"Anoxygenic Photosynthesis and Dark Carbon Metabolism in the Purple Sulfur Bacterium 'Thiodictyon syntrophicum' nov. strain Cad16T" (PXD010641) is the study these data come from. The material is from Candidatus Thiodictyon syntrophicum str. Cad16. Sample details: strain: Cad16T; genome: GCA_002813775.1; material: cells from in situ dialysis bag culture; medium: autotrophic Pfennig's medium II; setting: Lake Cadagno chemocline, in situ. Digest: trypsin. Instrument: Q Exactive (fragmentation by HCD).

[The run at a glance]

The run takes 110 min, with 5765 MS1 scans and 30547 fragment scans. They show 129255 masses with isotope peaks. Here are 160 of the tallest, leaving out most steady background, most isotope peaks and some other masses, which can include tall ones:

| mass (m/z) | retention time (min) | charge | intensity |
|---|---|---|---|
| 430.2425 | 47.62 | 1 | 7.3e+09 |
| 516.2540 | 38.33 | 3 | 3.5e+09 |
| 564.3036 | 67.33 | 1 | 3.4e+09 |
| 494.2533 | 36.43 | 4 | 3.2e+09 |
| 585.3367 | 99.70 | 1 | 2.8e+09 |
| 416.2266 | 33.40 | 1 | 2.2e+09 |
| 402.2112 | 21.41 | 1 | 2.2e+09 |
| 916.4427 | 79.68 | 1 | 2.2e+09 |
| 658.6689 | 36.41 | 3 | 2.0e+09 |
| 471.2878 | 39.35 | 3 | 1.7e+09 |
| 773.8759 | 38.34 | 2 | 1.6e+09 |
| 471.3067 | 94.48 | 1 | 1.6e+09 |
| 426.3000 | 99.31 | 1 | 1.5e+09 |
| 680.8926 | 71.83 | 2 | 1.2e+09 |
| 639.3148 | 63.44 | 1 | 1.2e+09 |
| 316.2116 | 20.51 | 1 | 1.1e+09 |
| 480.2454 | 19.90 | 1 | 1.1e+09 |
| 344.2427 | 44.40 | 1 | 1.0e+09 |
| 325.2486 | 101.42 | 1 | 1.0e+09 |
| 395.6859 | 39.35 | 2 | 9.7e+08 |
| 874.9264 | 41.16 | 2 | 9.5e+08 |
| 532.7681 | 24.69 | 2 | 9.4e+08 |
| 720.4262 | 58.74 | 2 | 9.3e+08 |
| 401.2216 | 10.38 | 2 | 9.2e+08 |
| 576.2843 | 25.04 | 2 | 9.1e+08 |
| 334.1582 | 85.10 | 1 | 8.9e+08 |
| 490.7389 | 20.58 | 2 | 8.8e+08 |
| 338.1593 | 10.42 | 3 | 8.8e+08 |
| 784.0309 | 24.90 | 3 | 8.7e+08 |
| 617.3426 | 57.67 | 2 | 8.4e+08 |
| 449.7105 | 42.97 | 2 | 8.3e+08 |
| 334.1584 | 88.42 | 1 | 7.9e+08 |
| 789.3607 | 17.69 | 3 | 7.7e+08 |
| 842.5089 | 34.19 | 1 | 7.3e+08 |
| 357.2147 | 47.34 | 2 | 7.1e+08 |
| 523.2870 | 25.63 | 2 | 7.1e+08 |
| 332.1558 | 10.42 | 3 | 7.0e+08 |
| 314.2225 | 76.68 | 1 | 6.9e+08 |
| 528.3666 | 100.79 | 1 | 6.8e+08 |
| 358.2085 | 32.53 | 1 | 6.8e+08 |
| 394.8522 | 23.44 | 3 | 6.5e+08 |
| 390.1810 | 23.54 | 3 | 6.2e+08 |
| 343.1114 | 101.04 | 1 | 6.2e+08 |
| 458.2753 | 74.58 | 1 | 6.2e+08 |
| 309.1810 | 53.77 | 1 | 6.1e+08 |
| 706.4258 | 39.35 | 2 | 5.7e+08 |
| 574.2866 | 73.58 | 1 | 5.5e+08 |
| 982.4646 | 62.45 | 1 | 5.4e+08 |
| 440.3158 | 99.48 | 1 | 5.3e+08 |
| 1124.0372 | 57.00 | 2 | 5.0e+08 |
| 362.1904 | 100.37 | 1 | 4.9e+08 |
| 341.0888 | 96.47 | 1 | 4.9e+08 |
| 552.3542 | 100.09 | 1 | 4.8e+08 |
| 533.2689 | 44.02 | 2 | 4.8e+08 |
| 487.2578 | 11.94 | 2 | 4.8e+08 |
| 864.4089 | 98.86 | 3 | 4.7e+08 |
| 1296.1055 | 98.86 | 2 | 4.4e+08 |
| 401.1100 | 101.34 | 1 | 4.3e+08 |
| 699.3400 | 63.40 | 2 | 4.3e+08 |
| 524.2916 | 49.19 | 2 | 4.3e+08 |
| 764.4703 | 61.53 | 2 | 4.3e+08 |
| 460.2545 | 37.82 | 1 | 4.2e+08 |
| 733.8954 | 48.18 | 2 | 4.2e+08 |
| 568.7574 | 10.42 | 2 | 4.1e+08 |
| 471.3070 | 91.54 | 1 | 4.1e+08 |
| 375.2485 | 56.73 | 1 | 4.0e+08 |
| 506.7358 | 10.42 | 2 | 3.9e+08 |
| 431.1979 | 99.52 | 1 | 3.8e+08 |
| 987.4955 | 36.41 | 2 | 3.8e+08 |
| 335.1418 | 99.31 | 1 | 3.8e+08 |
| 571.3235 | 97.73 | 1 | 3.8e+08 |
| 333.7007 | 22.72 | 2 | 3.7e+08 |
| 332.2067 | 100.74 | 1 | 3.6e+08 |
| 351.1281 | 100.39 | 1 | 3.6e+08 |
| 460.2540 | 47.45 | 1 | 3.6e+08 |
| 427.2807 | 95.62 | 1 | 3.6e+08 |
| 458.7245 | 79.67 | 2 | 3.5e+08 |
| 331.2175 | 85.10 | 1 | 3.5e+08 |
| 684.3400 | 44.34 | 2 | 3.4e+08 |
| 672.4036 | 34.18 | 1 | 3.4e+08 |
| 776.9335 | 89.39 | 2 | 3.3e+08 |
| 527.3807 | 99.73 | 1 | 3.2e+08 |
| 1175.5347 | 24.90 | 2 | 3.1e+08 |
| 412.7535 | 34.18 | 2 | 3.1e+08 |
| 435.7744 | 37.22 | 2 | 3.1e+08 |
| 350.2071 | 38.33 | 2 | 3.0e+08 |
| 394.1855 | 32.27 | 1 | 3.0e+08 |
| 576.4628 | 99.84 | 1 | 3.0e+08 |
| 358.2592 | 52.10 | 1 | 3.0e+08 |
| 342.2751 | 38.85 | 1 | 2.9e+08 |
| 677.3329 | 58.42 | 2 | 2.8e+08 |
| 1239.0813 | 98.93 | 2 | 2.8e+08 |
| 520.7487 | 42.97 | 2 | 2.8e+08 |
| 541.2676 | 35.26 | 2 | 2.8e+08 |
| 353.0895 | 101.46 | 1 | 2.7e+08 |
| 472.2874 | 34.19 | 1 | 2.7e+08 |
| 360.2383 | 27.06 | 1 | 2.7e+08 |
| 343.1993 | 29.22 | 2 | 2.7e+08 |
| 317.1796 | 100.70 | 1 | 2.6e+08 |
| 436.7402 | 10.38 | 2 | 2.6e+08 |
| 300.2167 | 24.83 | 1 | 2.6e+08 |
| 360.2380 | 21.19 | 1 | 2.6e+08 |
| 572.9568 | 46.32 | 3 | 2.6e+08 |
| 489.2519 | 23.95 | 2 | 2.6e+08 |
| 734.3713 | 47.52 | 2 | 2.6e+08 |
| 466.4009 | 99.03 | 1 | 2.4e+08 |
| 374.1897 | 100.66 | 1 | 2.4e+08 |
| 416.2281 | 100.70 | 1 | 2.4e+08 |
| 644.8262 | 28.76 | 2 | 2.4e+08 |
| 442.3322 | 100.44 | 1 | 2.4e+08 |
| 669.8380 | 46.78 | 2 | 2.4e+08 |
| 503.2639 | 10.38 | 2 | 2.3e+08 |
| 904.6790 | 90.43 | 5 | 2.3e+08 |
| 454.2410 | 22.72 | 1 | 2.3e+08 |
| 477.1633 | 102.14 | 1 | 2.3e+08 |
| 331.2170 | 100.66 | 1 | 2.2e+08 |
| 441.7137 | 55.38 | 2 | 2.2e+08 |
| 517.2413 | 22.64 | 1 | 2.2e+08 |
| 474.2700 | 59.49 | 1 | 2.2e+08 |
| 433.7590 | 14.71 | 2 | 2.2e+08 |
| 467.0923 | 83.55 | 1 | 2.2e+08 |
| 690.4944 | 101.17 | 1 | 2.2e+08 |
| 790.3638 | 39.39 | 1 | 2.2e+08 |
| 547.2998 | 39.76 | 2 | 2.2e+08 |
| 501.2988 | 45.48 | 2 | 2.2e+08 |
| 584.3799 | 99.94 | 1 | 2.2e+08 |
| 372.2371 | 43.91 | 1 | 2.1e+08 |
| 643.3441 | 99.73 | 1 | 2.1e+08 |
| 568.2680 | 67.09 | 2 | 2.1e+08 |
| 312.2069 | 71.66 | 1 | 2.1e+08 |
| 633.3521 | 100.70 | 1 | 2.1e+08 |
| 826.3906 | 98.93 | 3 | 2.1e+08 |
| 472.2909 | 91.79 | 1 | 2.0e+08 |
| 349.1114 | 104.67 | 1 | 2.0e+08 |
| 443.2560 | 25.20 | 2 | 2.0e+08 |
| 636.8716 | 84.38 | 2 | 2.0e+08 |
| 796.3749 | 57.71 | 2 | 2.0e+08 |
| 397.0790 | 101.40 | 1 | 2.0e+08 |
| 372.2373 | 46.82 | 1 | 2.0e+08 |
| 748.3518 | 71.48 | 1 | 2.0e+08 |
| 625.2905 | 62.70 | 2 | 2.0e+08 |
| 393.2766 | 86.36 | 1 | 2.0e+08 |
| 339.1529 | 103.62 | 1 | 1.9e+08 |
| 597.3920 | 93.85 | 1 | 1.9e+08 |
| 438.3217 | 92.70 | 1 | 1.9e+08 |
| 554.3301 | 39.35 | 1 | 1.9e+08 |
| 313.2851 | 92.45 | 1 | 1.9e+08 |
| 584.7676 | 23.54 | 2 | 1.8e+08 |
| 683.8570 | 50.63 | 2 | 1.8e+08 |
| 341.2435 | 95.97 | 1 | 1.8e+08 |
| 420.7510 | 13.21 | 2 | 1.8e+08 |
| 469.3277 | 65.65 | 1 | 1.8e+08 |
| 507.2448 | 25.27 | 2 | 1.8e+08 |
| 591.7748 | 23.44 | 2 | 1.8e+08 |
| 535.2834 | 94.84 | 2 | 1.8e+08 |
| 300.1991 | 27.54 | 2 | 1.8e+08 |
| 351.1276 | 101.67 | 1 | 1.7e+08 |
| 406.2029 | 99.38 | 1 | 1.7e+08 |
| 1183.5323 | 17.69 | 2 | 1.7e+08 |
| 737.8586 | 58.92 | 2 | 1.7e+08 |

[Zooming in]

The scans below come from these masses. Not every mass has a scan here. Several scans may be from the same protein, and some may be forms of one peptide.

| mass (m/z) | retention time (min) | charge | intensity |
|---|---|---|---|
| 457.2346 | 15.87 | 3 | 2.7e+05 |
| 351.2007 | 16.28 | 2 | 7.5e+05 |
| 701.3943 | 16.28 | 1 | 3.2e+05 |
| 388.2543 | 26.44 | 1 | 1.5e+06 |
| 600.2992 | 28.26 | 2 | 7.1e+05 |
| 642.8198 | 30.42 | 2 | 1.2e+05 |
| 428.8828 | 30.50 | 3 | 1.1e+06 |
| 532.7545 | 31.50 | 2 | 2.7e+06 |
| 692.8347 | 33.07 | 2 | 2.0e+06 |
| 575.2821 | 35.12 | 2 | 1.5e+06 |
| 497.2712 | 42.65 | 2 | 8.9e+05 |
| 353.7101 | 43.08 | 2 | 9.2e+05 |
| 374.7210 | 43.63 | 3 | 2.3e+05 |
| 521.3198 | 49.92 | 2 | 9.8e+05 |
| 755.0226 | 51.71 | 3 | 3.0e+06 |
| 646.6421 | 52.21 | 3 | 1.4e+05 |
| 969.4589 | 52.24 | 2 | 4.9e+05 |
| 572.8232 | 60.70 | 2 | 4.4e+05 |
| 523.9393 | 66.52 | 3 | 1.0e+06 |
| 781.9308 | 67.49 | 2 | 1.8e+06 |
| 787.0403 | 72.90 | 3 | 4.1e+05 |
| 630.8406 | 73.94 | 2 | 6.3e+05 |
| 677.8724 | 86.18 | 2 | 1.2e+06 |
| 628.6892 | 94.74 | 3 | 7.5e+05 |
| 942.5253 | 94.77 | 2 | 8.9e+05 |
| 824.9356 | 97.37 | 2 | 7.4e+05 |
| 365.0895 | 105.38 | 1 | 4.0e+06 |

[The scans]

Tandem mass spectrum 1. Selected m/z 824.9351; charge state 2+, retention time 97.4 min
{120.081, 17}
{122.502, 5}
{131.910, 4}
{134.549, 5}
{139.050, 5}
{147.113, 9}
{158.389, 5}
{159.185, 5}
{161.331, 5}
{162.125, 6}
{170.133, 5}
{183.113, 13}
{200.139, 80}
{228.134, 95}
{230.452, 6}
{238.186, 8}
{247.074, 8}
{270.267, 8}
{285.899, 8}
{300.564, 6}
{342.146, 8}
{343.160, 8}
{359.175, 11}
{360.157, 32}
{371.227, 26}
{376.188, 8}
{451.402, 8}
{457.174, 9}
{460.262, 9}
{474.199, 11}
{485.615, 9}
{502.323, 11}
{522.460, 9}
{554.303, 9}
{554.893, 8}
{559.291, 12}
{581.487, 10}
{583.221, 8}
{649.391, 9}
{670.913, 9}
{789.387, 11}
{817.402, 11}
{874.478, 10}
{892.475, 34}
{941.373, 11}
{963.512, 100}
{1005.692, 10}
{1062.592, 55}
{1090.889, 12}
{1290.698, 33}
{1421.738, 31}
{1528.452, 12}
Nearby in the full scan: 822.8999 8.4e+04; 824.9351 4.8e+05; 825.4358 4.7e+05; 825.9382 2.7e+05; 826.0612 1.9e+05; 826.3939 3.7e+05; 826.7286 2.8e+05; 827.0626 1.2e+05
Peak assignments:
  147.11 y1+ +K
  502.32 y4+ +IEL
  649.39 y5+ +F
  892.48 y7+ +EN
  963.51 y8+ +A
  1062.59 y9+ +V
  1290.70 y11+ +DL
  1421.74 y12+ +M
  228.13 b2+ +NL
  359.18 b3+ +M
  474.20 b4+ +D
  371.23 y3-H2O+
  342.15 b3-NH3+
  457.17 b4-NH3+
  200.14 a2+
  247.07 MD internal
  360.16 LMD internal
  120.08 Imm-F
Potential peptides:
1. NLMDLVAENFIELK (prob. 99%)

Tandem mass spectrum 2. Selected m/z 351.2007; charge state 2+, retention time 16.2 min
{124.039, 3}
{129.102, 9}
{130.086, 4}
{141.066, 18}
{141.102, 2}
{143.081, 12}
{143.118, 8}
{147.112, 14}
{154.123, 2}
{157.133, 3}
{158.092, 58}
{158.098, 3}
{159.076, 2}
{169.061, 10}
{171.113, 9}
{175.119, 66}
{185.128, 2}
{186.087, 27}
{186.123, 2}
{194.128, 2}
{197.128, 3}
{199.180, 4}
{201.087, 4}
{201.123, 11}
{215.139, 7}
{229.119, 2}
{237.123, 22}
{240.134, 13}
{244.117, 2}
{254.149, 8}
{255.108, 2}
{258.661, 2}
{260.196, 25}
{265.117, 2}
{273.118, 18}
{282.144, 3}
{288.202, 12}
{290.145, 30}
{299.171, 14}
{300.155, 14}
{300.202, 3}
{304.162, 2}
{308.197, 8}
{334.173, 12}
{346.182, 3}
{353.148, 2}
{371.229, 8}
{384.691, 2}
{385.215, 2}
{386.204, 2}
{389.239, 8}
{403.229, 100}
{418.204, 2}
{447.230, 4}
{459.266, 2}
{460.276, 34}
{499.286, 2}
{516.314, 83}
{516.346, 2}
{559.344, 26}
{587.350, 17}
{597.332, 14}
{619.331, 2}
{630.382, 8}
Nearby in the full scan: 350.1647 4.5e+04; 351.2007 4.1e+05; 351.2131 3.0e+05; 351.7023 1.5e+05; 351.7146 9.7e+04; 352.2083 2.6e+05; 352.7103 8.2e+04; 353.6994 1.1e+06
Peak assignments:
  175.12 y1+ +R
  288.20 y2+ +L
  403.23 y3+ +D
  516.31 y4+ +L
  258.66 y4++
  587.35 y5+ +A
  186.09 b3+ +GGA
  299.17 b4+ +L
  385.22 y3-H2O+
  386.20 y3-NH3+
  499.29 y4-NH3+
  158.09 a3+
  157.13 AL-CO internal
  185.13 AL internal
  201.12 LD-CO internal
  229.12 LD internal
  300.16 ALD internal
Potential peptides:
1. GGALDLR (prob. 99%)

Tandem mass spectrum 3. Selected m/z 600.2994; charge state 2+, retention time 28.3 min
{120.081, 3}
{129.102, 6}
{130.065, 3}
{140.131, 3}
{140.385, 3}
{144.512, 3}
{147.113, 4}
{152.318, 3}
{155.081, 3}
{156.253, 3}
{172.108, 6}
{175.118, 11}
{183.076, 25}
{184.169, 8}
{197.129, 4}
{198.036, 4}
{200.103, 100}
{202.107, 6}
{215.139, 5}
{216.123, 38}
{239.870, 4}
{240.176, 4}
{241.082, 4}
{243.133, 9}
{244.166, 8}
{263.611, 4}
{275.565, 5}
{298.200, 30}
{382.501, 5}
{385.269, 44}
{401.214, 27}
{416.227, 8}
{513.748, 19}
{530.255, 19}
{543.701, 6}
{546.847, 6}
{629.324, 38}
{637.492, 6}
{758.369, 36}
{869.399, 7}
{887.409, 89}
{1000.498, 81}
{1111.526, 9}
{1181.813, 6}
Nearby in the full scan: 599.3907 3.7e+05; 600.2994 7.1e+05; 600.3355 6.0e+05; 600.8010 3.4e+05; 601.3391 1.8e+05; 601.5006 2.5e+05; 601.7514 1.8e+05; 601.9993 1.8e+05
Peak assignments:
  175.12 y1+ +R
  401.21 y3+ +PE
  530.26 y4+ +E
  629.32 y5+ +V
  758.37 y6+ +E
  887.41 y7+ +E
  1000.50 y8+ +I
  200.10 b2+ +AQ
  869.40 y7-H2O+
  1111.53 y9-NH3+
  183.08 b2-NH3+
  172.11 a2+
  215.14 IE-CO internal
  243.13 IE internal
Potential peptides:
1. AQIEEVEPER (prob. 99%)

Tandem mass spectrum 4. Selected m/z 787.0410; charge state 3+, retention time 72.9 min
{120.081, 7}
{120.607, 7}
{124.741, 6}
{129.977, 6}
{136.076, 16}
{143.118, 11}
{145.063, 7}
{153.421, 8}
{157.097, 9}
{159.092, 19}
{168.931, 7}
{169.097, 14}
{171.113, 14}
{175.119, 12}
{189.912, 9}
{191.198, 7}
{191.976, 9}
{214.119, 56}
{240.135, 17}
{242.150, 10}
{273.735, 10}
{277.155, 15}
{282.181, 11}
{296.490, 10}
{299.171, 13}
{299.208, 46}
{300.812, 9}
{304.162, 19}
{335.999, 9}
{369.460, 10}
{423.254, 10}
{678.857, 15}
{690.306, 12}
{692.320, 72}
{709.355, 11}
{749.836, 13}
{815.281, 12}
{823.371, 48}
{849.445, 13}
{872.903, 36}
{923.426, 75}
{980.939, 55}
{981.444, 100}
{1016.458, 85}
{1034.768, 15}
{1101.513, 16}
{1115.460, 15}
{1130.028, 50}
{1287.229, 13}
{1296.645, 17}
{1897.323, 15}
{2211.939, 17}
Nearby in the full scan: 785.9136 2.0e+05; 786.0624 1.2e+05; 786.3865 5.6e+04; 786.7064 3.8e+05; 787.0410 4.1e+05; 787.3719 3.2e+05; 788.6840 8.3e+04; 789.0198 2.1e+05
Peak assignments:
  175.12 y1+ +R
  304.16 y2+ +E
  692.32 y11++
  749.84 y12++ +D
  823.37 y13++ +F
  872.90 y14++ +V
  923.43 y15++ +T
  980.94 y16++ +D
  1016.46 y17++ +A
  1101.51 y19++ +GL
  1130.03 y20++ +G
  157.10 b2+ +VG
  214.12 b3+ +G
  143.12 GL-CO internal
  171.11 GL internal
  242.15 GLA internal
  299.17 GGLA internal
  120.08 Imm-F
  136.08 Imm-Y
  981.44 y16++ M+1
Potential peptides:
1. VGGLADTVFDANYSDRPFEER via the M+1 peak (prob. 99%)

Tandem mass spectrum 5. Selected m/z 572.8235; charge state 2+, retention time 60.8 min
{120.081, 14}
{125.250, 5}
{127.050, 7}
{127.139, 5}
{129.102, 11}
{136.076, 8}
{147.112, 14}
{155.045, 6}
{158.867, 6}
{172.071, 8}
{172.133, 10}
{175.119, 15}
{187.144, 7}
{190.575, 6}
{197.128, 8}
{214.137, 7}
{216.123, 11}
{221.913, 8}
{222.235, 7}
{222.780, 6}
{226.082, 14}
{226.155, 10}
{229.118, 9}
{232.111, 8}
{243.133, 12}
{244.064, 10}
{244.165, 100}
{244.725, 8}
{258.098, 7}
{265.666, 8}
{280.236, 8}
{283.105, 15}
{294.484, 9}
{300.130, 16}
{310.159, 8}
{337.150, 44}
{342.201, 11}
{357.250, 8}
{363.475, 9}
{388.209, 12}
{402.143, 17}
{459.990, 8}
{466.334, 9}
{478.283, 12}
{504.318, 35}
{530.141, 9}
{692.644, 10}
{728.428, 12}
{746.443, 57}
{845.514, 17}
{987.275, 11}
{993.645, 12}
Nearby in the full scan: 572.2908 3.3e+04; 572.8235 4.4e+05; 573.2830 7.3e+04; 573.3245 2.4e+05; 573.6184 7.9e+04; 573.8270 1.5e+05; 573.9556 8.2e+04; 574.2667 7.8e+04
Peak assignments:
  147.11 y1+ +K
  244.17 y2+ +P
  357.25 y3+ +L
  504.32 y4+ +F
  746.44 y6+ +EI
  845.51 y7+ +V
  172.07 b2+ +GN
  300.13 b3+ +Q
  129.10 y1-H2O+
  226.16 y2-H2O+
  728.43 y6-H2O+
  478.28 y8-H2O++
  155.05 b2-NH3+
  283.11 b3-NH3+
  229.12 VE internal
  243.13 EI internal
  342.20 VEI internal
  120.08 Imm-F
Potential peptides:
1. GNQVEIFLPK (prob. 99%)

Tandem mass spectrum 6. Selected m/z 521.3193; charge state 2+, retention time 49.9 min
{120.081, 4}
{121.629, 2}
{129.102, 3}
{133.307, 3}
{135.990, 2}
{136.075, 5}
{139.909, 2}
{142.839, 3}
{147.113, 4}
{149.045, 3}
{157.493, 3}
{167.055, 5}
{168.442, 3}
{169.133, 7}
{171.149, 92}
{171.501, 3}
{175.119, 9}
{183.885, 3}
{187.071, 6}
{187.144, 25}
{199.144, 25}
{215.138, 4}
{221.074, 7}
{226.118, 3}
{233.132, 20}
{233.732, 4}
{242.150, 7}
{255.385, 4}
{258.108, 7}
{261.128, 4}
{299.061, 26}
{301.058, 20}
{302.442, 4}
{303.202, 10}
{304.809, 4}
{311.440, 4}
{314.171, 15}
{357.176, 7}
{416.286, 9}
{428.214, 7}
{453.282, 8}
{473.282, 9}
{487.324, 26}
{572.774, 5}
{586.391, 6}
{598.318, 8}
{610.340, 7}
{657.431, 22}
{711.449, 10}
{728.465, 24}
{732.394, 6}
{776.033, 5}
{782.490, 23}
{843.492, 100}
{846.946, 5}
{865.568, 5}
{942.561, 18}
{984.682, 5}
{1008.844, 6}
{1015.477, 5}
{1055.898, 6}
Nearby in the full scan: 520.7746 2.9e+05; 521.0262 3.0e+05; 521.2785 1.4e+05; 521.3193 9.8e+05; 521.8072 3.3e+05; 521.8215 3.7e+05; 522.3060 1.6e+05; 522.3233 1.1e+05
Peak assignments:
  147.11 y1+ +K
  303.20 y3+ +GV
  416.29 y4+ +L
  487.32 y5+ +A
  586.39 y6+ +V
  657.43 y7+ +A
  728.47 y8+ +A
  843.49 y9+ +D
  942.56 y10+ +V
  199.14 b2+ +VV
  314.17 b3+ +D
  129.10 y1-H2O+
  171.15 a2+
  187.07 DA internal
  242.15 AAV internal
  258.11 DAA internal
  357.18 VDAA internal
Potential peptides:
1. VVDAAVALGVK (prob. 99%)

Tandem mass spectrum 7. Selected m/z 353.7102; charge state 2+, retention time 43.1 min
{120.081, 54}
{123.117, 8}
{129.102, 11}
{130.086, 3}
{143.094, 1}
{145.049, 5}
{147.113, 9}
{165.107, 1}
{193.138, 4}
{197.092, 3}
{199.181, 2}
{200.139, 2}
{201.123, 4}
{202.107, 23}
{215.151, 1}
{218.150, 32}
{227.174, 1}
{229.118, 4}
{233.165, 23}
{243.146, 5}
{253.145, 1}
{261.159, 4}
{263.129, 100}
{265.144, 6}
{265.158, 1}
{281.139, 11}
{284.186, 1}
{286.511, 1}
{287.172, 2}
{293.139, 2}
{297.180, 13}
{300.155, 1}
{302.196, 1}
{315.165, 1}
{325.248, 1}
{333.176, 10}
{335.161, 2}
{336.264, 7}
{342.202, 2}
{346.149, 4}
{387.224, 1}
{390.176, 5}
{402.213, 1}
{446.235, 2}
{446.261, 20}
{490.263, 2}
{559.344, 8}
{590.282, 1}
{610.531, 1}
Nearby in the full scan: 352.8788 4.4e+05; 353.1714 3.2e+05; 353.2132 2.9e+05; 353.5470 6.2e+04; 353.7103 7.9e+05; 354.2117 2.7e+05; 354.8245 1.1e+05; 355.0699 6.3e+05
Peak assignments: -
Potential peptides: unassigned

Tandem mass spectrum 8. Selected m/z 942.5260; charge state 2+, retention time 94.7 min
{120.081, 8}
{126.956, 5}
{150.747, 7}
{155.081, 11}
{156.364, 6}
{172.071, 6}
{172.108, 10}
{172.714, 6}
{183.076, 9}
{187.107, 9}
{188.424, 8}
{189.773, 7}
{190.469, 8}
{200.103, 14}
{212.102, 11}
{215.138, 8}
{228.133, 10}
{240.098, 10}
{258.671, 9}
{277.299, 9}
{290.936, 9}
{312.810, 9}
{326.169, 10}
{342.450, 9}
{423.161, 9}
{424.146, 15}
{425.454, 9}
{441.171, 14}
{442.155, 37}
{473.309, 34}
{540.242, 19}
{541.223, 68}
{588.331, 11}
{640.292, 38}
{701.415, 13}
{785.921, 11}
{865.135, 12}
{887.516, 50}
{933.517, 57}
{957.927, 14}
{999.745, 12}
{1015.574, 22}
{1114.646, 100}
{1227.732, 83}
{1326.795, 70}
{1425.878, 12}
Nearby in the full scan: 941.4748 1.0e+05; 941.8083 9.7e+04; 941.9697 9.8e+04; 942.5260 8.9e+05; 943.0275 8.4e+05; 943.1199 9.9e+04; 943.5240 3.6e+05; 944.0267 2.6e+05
Peak assignments:
  473.31 y4+
  588.33 y5+ +D
  701.42 y6+ +I
  887.52 y8+ +SV
  1015.57 y9+ +Q
  1114.65 y10+ +V
  1227.73 y11+ +I
  1326.80 y12+ +V
  1425.88 y13+ +V
  200.10 b2+ +QA
  183.08 b2-NH3+
  240.10 b3-NH3+
  441.17 b5-H2O+
  442.16 b5-NH3+
  540.24 b6-H2O+
  541.22 b6-NH3+
  640.29 b7-NH3+
  172.11 a2+
  933.52 precursor-H2O++
  187.11 SV internal
  228.13 VQ internal
Potential peptides:
1. QAGSDVVIVQSVIDNLVK (prob. 99%)

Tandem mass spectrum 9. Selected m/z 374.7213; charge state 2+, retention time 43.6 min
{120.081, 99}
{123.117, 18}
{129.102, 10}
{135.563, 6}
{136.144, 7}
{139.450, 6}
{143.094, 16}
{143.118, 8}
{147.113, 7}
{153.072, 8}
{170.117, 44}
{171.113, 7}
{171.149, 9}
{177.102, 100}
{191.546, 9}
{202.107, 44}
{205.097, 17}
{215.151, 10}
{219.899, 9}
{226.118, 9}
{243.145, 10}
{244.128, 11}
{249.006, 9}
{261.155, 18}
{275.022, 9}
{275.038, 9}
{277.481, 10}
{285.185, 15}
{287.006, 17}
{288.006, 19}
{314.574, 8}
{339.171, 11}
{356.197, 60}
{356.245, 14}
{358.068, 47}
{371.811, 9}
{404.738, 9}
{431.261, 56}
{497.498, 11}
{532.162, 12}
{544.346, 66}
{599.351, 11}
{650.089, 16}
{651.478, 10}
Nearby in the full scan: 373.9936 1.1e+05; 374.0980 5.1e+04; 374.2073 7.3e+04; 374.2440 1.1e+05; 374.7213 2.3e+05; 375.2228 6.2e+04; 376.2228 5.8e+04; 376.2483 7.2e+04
Peak assignments:
  147.11 y1+ +K
  261.16 y2+ +N
  431.26 y4+ +GL
  544.35 y5+ +L
  205.10 b2+ +GF
  129.10 y1-H2O+
  243.15 y2-H2O+
  244.13 y2-NH3+
  177.10 a2+
  143.12 LG-CO internal
  171.11 LG internal
  120.08 Imm-F
Potential peptides:
1. GFLGLNK (prob. 65%)

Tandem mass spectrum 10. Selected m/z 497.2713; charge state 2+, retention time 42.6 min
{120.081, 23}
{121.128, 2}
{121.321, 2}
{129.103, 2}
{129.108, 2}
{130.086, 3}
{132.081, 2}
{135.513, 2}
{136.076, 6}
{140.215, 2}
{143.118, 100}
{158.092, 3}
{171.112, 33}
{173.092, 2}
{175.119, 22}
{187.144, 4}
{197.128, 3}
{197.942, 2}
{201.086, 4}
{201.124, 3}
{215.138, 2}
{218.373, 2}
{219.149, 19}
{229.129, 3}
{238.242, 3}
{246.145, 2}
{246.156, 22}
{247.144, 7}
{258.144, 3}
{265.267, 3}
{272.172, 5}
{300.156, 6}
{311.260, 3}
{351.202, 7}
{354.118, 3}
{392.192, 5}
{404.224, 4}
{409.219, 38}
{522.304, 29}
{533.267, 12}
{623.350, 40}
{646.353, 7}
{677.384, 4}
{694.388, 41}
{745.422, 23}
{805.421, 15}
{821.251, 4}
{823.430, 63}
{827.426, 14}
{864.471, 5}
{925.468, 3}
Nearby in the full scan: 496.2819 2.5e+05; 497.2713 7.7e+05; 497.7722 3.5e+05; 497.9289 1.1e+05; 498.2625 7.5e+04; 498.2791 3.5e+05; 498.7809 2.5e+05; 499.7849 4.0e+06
Peak assignments:
  175.12 y1+ +R
  246.16 y2+ +A
  409.22 y3+ +Y
  522.30 y4+ +L
  623.35 y5+ +T
  694.39 y6+ +A
  823.43 y7+ +E
  171.11 b2+ +GI
  300.16 b3+ +E
  158.09 y1-NH3+
  229.13 y2-NH3+
  392.19 y3-NH3+
  805.42 y7-H2O+
  143.12 a2+
  173.09 AT internal
  187.14 TL-CO internal
  197.13 TL-H2O internal
  201.09 EA internal
  215.14 TL internal
  136.08 Imm-Y
Potential peptides:
1. GIEATLYAR (prob. 99%)

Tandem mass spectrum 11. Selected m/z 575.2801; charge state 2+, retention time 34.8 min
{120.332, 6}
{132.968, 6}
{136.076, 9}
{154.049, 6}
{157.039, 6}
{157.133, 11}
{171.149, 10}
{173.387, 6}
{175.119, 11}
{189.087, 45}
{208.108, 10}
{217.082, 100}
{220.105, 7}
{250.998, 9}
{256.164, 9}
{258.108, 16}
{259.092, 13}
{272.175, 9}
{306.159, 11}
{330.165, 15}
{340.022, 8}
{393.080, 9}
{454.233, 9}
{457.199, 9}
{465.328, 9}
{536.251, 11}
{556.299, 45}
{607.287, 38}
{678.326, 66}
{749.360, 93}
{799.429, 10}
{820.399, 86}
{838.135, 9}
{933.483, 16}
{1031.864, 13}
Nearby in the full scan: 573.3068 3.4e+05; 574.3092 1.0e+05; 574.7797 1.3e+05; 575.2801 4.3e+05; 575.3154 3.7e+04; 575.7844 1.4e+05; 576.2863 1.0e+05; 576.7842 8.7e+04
Peak assignments:
  175.12 y1+ +R
  306.16 y2+ +M
  536.25 y4+ +TE
  607.29 y5+ +A
  678.33 y6+ +A
  749.36 y7+ +A
  820.40 y8+ +A
  933.48 y9+ +I
  217.08 b2+ +SE
  330.17 b3+ +I
  454.23 b5-H2O+
  189.09 a2+
  256.16 IAA internal
Potential peptides:
1. SEIAAAATEMR (prob. 99%)

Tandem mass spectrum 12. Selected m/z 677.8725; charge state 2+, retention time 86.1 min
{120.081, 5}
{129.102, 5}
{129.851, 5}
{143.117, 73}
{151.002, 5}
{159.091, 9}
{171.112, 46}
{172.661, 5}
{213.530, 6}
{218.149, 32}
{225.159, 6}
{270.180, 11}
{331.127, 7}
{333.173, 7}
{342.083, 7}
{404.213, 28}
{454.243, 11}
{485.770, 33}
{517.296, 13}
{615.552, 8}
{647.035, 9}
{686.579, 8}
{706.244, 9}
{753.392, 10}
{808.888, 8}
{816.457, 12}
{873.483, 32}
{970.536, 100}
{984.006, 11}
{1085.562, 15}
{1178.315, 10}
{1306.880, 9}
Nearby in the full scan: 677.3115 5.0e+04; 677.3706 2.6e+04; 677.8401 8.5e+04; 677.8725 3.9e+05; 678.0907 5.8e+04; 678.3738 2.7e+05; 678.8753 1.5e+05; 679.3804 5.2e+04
Peak assignments:
  218.15 y2+ +AK
  333.17 y3+ +D
  404.21 y4+ +A
  517.30 y5+ +I
  816.46 y7+ +WL
  873.48 y8+ +G
  970.54 y9+ +P
  485.77 y9++
  1085.56 y10+ +D
  171.11 b2+ +GL
  270.18 b3+ +V
  129.10 y1-H2O+
  143.12 a2+
  454.24 PGWL internal
  159.09 Imm-W
Potential peptides:
1. GLVDPGWLIADAK (prob. 99%)

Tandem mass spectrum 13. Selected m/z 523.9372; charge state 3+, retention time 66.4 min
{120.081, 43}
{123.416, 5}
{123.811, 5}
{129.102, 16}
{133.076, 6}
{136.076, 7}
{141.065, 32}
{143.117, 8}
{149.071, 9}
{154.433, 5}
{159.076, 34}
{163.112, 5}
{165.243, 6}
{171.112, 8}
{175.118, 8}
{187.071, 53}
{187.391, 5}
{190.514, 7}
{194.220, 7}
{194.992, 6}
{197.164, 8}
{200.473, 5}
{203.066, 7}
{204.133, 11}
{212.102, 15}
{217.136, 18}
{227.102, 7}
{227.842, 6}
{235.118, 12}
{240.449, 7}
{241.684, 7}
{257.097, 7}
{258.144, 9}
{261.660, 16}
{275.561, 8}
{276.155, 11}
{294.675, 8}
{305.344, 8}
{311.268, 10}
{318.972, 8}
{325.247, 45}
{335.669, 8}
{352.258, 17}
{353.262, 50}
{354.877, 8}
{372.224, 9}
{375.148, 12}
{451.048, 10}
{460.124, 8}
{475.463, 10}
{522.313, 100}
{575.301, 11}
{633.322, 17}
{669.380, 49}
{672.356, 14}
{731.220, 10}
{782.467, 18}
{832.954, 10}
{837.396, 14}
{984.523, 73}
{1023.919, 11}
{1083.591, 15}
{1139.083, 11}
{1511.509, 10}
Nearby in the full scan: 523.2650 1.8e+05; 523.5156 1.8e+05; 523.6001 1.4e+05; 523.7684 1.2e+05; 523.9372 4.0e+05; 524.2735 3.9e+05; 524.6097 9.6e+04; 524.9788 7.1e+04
Peak assignments:
  175.12 y1+ +R
  522.31 y4+ +PHL
  261.66 y4++
  669.38 y5+ +F
  782.47 y6+ +L
  984.52 y8+ +SD
  1083.59 y9+ +V
  187.07 b2+ +GE
  159.08 a2+
  143.12 AV-CO internal
  171.11 AV internal
  203.07 SD internal
  235.12 PH internal
  258.14 AVS internal
  120.08 Imm-F
Potential peptides:
1. GEAGTAVSDLFPHLR (prob. 99%)

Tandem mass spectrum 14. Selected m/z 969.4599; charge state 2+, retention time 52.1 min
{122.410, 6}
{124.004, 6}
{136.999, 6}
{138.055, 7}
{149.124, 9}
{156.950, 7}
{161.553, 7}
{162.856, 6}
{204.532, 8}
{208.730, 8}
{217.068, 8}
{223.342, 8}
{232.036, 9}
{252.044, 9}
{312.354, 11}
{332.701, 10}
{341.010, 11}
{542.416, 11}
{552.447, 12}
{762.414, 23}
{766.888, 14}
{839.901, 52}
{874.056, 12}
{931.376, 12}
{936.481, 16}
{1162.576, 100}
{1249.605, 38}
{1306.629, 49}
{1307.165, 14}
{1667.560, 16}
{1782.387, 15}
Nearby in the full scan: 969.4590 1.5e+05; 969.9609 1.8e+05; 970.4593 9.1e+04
Peak assignments:
  762.41 y6+
  936.48 y8+ +SS
  1162.58 y10+ +PE
  1249.61 y11+ +S
  1306.63 y12+ +G
  839.90 y16++
Potential peptides:
1. SATPSSTGSPESSPFTLER (prob. 90%)

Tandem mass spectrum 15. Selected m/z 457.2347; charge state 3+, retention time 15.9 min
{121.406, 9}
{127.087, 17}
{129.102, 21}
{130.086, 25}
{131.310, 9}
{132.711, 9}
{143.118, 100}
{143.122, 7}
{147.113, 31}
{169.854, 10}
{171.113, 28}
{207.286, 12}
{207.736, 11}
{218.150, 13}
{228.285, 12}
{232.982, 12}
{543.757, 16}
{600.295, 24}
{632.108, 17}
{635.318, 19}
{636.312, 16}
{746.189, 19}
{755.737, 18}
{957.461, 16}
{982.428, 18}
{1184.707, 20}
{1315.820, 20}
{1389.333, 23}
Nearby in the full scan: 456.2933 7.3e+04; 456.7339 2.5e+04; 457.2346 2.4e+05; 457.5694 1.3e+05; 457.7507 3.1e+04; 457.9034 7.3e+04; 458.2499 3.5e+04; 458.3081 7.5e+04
Peak assignments:
  147.11 y1+ +K
  218.15 y2+ +A
  635.32 y6+
  543.76 y10++
  600.30 y11++ +L
  171.11 b2+ +VA
  129.10 y1-H2O+
  130.09 y1-NH3+
  143.12 a2+
Potential peptides:
1. VALDAQHAQM(ox)AAK (prob. 90%)

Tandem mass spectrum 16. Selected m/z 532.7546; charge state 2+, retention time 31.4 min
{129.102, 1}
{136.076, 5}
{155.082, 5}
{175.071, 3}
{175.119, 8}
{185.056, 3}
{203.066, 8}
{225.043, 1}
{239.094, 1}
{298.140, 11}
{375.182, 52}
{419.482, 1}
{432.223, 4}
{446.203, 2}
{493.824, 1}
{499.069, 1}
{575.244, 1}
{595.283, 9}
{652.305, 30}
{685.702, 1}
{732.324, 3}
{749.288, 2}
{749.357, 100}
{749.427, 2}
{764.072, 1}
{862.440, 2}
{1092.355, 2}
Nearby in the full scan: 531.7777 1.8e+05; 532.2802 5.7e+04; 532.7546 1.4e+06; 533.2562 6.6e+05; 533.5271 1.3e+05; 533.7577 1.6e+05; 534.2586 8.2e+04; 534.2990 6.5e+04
Peak assignments:
  175.12 y1+ +R
  432.22 y3+ +QE
  595.28 y4+ +Y
  652.31 y5+ +G
  749.36 y6+ +P
  375.18 y6++
  862.44 y7+ +L
  203.07 b2+ +DS
  732.32 y6-NH3+
  185.06 b2-H2O+
  175.07 a2+
  155.08 PG internal
  446.20 PGYQ internal
  575.24 PGYQE internal
  136.08 Imm-Y
Potential peptides:
1. DSLPGYQER (prob. 99%)

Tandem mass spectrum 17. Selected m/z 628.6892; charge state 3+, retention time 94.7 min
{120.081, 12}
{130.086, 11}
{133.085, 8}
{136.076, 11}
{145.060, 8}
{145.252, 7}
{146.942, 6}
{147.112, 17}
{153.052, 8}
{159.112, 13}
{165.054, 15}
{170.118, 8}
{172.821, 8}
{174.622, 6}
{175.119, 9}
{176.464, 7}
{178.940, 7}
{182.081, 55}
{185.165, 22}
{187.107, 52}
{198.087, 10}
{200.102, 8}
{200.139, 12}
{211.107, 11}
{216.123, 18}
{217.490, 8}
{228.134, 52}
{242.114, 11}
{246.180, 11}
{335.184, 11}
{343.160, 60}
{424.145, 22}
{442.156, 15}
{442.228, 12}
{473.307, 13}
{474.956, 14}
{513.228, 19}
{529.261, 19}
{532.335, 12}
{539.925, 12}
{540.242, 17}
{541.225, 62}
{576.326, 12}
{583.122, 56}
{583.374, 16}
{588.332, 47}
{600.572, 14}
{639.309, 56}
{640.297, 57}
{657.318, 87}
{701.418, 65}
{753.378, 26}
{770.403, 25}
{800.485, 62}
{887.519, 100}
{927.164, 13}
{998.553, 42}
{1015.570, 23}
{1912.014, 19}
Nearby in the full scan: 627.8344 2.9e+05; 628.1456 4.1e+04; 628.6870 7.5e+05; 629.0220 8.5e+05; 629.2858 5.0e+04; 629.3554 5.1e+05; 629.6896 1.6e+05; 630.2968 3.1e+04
The same neutral mass as scan 8, at another charge and at about the same time. Shared peaks include scan 8's b2+, y4+, y5+, y6+, y8+ and y9+.
Peak assignments:
  147.11 y1+ +K
  246.18 y2+ +V
  473.31 y4+ +NL
  588.33 y5+ +D
  701.42 y6+ +I
  800.49 y7+ +V
  887.52 y8+ +S
  1015.57 y9+ +Q
  200.10 b2+ +QA
  657.32 b7+
  770.40 b8+ +I
  130.09 y1-NH3+
  998.55 y9-NH3+
  442.16 b5-NH3+
  540.24 b6-H2O+
  541.23 b6-NH3+
  639.31 b7-H2O+
  640.30 b7-NH3+
  753.38 b8-NH3+
  145.06 GS internal
  159.11 SV-CO internal
  187.11 SV internal
  200.14 VQ-CO internal
  228.13 VQ internal
  343.16 IDN internal
  442.23 VIDN internal
Potential peptides:
1. QAGSDVVIVQSVIDNLVK (prob. 99%)

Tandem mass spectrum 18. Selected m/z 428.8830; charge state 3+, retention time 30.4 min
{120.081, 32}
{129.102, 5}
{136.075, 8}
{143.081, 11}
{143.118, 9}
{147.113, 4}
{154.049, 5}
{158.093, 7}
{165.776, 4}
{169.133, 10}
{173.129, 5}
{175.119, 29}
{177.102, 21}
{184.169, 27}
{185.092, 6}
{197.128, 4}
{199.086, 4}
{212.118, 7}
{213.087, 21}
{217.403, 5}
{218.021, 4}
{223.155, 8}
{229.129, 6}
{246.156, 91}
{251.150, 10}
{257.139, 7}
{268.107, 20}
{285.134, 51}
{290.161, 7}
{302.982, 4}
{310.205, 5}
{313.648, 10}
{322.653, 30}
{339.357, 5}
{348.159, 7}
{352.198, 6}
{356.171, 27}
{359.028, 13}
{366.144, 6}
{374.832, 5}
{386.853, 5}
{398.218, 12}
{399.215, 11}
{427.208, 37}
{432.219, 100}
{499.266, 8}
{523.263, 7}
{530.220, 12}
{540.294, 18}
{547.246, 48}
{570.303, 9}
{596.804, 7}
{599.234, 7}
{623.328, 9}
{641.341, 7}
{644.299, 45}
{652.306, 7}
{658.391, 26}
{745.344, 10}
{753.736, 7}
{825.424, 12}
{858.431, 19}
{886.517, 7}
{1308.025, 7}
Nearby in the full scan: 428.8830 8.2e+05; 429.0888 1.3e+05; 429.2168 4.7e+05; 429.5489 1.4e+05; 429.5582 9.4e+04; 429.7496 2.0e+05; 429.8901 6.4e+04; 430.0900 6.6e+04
Peak assignments:
  175.12 y1+ +R
  246.16 y2+ +A
  432.22 y4+ +GE
  547.25 y5+ +D
  644.30 y6+ +P
  322.65 y6++
  745.34 y7+ +T
  858.43 y8+ +I
  143.08 b2+ +AA
  427.21 b4+ +FH
  540.29 b5+ +I
  641.34 b6+ +T
  158.09 y1-NH3+
  229.13 y2-NH3+
  530.22 y5-NH3+
  313.65 y6-H2O++
  623.33 b6-H2O+
  399.22 a4+
  185.09 PD-CO internal
  213.09 PD internal
  223.16 HI-CO internal
  251.15 HI internal
  257.14 FH-CO internal
  285.13 FH internal
  352.20 HIT internal
  356.17 AFH internal
  398.22 FHI internal
  499.27 FHIT internal
  120.08 Imm-F
Potential peptides:
1. AAFHITPDGEAR (prob. 99%)

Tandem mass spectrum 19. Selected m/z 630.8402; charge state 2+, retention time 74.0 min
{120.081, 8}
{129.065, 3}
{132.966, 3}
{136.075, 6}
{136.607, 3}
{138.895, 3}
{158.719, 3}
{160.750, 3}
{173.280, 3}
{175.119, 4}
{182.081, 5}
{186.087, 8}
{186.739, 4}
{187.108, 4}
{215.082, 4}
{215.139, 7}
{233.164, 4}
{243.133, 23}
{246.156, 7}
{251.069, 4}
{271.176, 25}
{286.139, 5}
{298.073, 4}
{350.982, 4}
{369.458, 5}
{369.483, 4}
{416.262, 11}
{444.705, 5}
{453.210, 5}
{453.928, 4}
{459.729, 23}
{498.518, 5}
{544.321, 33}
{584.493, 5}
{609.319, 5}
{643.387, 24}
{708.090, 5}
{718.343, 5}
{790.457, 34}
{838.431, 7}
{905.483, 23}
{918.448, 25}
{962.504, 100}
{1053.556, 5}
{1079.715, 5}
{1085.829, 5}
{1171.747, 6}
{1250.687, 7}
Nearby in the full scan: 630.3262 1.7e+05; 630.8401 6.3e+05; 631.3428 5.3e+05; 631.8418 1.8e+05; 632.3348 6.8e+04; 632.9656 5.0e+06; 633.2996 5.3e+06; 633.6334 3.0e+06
Peak assignments:
  175.12 y1+ +R
  246.16 y2+ +A
  416.26 y4+ +GL
  544.32 y5+ +Q
  643.39 y6+ +V
  790.46 y7+ +F
  905.48 y8+ +D
  962.50 y9+ +G
  129.07 b2+ +AG
  186.09 b3+ +G
  453.21 b6-H2O+
  286.14 LGD internal
  120.08 Imm-F
Potential peptides:
1. AGGLGDFVQGLAR (prob. 99%)

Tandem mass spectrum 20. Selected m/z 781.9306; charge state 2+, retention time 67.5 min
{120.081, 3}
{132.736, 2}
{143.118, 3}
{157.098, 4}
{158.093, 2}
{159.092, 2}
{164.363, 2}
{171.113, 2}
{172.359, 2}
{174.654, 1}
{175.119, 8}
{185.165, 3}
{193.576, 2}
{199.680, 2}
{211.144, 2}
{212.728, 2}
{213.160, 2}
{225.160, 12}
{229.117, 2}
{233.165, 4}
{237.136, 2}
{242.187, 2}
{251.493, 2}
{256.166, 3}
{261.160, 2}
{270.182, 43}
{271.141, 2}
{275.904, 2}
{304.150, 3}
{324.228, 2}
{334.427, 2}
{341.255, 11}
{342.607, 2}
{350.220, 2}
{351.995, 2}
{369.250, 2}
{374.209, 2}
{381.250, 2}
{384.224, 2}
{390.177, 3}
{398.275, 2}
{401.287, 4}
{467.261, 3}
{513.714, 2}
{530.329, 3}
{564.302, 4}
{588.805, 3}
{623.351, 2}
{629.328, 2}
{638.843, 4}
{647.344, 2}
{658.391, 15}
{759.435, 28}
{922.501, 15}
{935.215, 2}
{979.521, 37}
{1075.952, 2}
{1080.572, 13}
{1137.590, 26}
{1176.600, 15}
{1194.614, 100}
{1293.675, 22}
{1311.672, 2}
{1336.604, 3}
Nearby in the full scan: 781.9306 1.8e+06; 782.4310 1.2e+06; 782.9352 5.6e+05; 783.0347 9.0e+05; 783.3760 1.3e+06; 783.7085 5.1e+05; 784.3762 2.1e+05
Peak assignments:
  175.12 y1+ +R
  401.29 y3+ +LL
  530.33 y4+ +E
  658.39 y6+ +GA
  759.44 y7+ +T
  922.50 y8+ +Y
  979.52 y9+ +G
  1080.57 y10+ +T
  1137.59 y11+ +G
  1194.61 y12+ +G
  1293.68 y13+ +V
  647.34 y13++
  157.10 b2+ +VG
  270.18 b3+ +I
  369.25 b4+ +V
  158.09 y1-NH3+
  1176.60 y12-H2O+
  588.81 y12-H2O++
  623.35 b8-H2O+
  242.19 a3+
  341.26 a4+
  143.12 GI-CO internal
  171.11 GI internal
  185.17 IV-CO internal
  213.16 IV internal
Potential peptides:
1. VGIVGGTGYTGAELLR (prob. 99%)

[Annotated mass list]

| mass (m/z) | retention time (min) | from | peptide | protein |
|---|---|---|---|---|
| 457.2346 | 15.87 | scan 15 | VALDAQHAQM(ox)AAK | DUF4398 domain-containing protein (A0A2K8UB79) |
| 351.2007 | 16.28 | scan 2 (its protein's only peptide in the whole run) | GGALDLR | ubiD (rests on one peptide) |
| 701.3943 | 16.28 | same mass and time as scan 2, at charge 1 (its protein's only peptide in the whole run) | GGALDLR | ubiD (rests on one peptide) |
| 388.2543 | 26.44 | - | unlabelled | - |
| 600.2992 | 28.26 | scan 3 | AQIEEVEPER | Heterodisulfide reductase (A0A2K8UG07) |
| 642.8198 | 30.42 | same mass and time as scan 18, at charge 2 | AAFHITPDGEAR | AI-2E family transporter (A0A2K8UAT0) |
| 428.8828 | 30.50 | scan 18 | AAFHITPDGEAR | AI-2E family transporter (A0A2K8UAT0) |
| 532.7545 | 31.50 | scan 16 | DSLPGYQER | AI-2E family transporter (A0A2K8UAT0) |
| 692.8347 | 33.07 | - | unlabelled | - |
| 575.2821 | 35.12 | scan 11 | SEIAAAATEMR | DUF4398 domain-containing protein (A0A2K8UB79) |
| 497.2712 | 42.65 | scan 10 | GIEATLYAR | argC |
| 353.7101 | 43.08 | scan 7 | unlabelled | - |
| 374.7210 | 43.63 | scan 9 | GFLGLNK (uncertain) | Heterodisulfide reductase (A0A2K8UG07), if the peptide is right |
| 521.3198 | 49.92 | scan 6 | VVDAAVALGVK | Heterodisulfide reductase (A0A2K8UG07) |
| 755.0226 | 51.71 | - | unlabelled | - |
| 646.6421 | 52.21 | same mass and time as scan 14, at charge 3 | SATPSSTGSPESSPFTLER | Heterodisulfide reductase (A0A2K8UG07) |
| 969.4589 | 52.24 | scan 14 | SATPSSTGSPESSPFTLER | Heterodisulfide reductase (A0A2K8UG07) |
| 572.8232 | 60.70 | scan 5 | GNQVEIFLPK | glgA |
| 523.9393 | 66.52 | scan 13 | GEAGTAVSDLFPHLR | argC |
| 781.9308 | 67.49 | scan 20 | VGIVGGTGYTGAELLR | argC |
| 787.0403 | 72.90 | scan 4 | VGGLADTVFDANYSDRPFEER via the M+1 peak | glgA |
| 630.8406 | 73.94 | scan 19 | AGGLGDFVQGLAR | glgA |
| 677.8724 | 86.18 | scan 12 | GLVDPGWLIADAK | argC |
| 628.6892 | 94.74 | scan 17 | QAGSDVVIVQSVIDNLVK | argC |
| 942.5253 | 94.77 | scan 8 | QAGSDVVIVQSVIDNLVK | argC |
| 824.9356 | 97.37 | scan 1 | NLMDLVAENFIELK | Heterodisulfide reductase (A0A2K8UG07) |
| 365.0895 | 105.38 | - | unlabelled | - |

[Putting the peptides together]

- Scans 1, 3, 6 and 14: 4 peptides of Heterodisulfide reductase (THSYN_28100, A0A2K8UG07, Candidatus Thiodictyon). These scans cover residues 2-20, 251-261, 337-350 and 384-393 of its 442 residues. Scan 9 may belong here too.
- Scans 4, 5 and 19: 3 peptides of Glycogen synthase (glgA, A0A2K8UDT8, Candidatus Thiodictyon). These scans cover residues 16-28, 34-43 and 407-427 of its 488 residues.
- Scans 8, 10, 12, 13, 17 and 20: 5 peptides of N-acetyl-gamma-glutamyl-phosphate reductase (argC, A0A2K8U457, Candidatus Thiodictyon). These scans cover residues 4-19, 36-50, 165-177, 240-248 and 299-316 of its 345 residues.
- Scans 11 and 15: 2 peptides of DUF4398 domain-containing protein (THSYN_19070, A0A2K8UB79, Candidatus Thiodictyon). These scans cover residues 84-94 and 114-126 of its 179 residues.
- Scans 16 and 18: 2 peptides of AI-2E family transporter (THSYN_18215, A0A2K8UAT0, Candidatus Thiodictyon). These scans cover residues 92-100 and 174-185 of its 361 residues.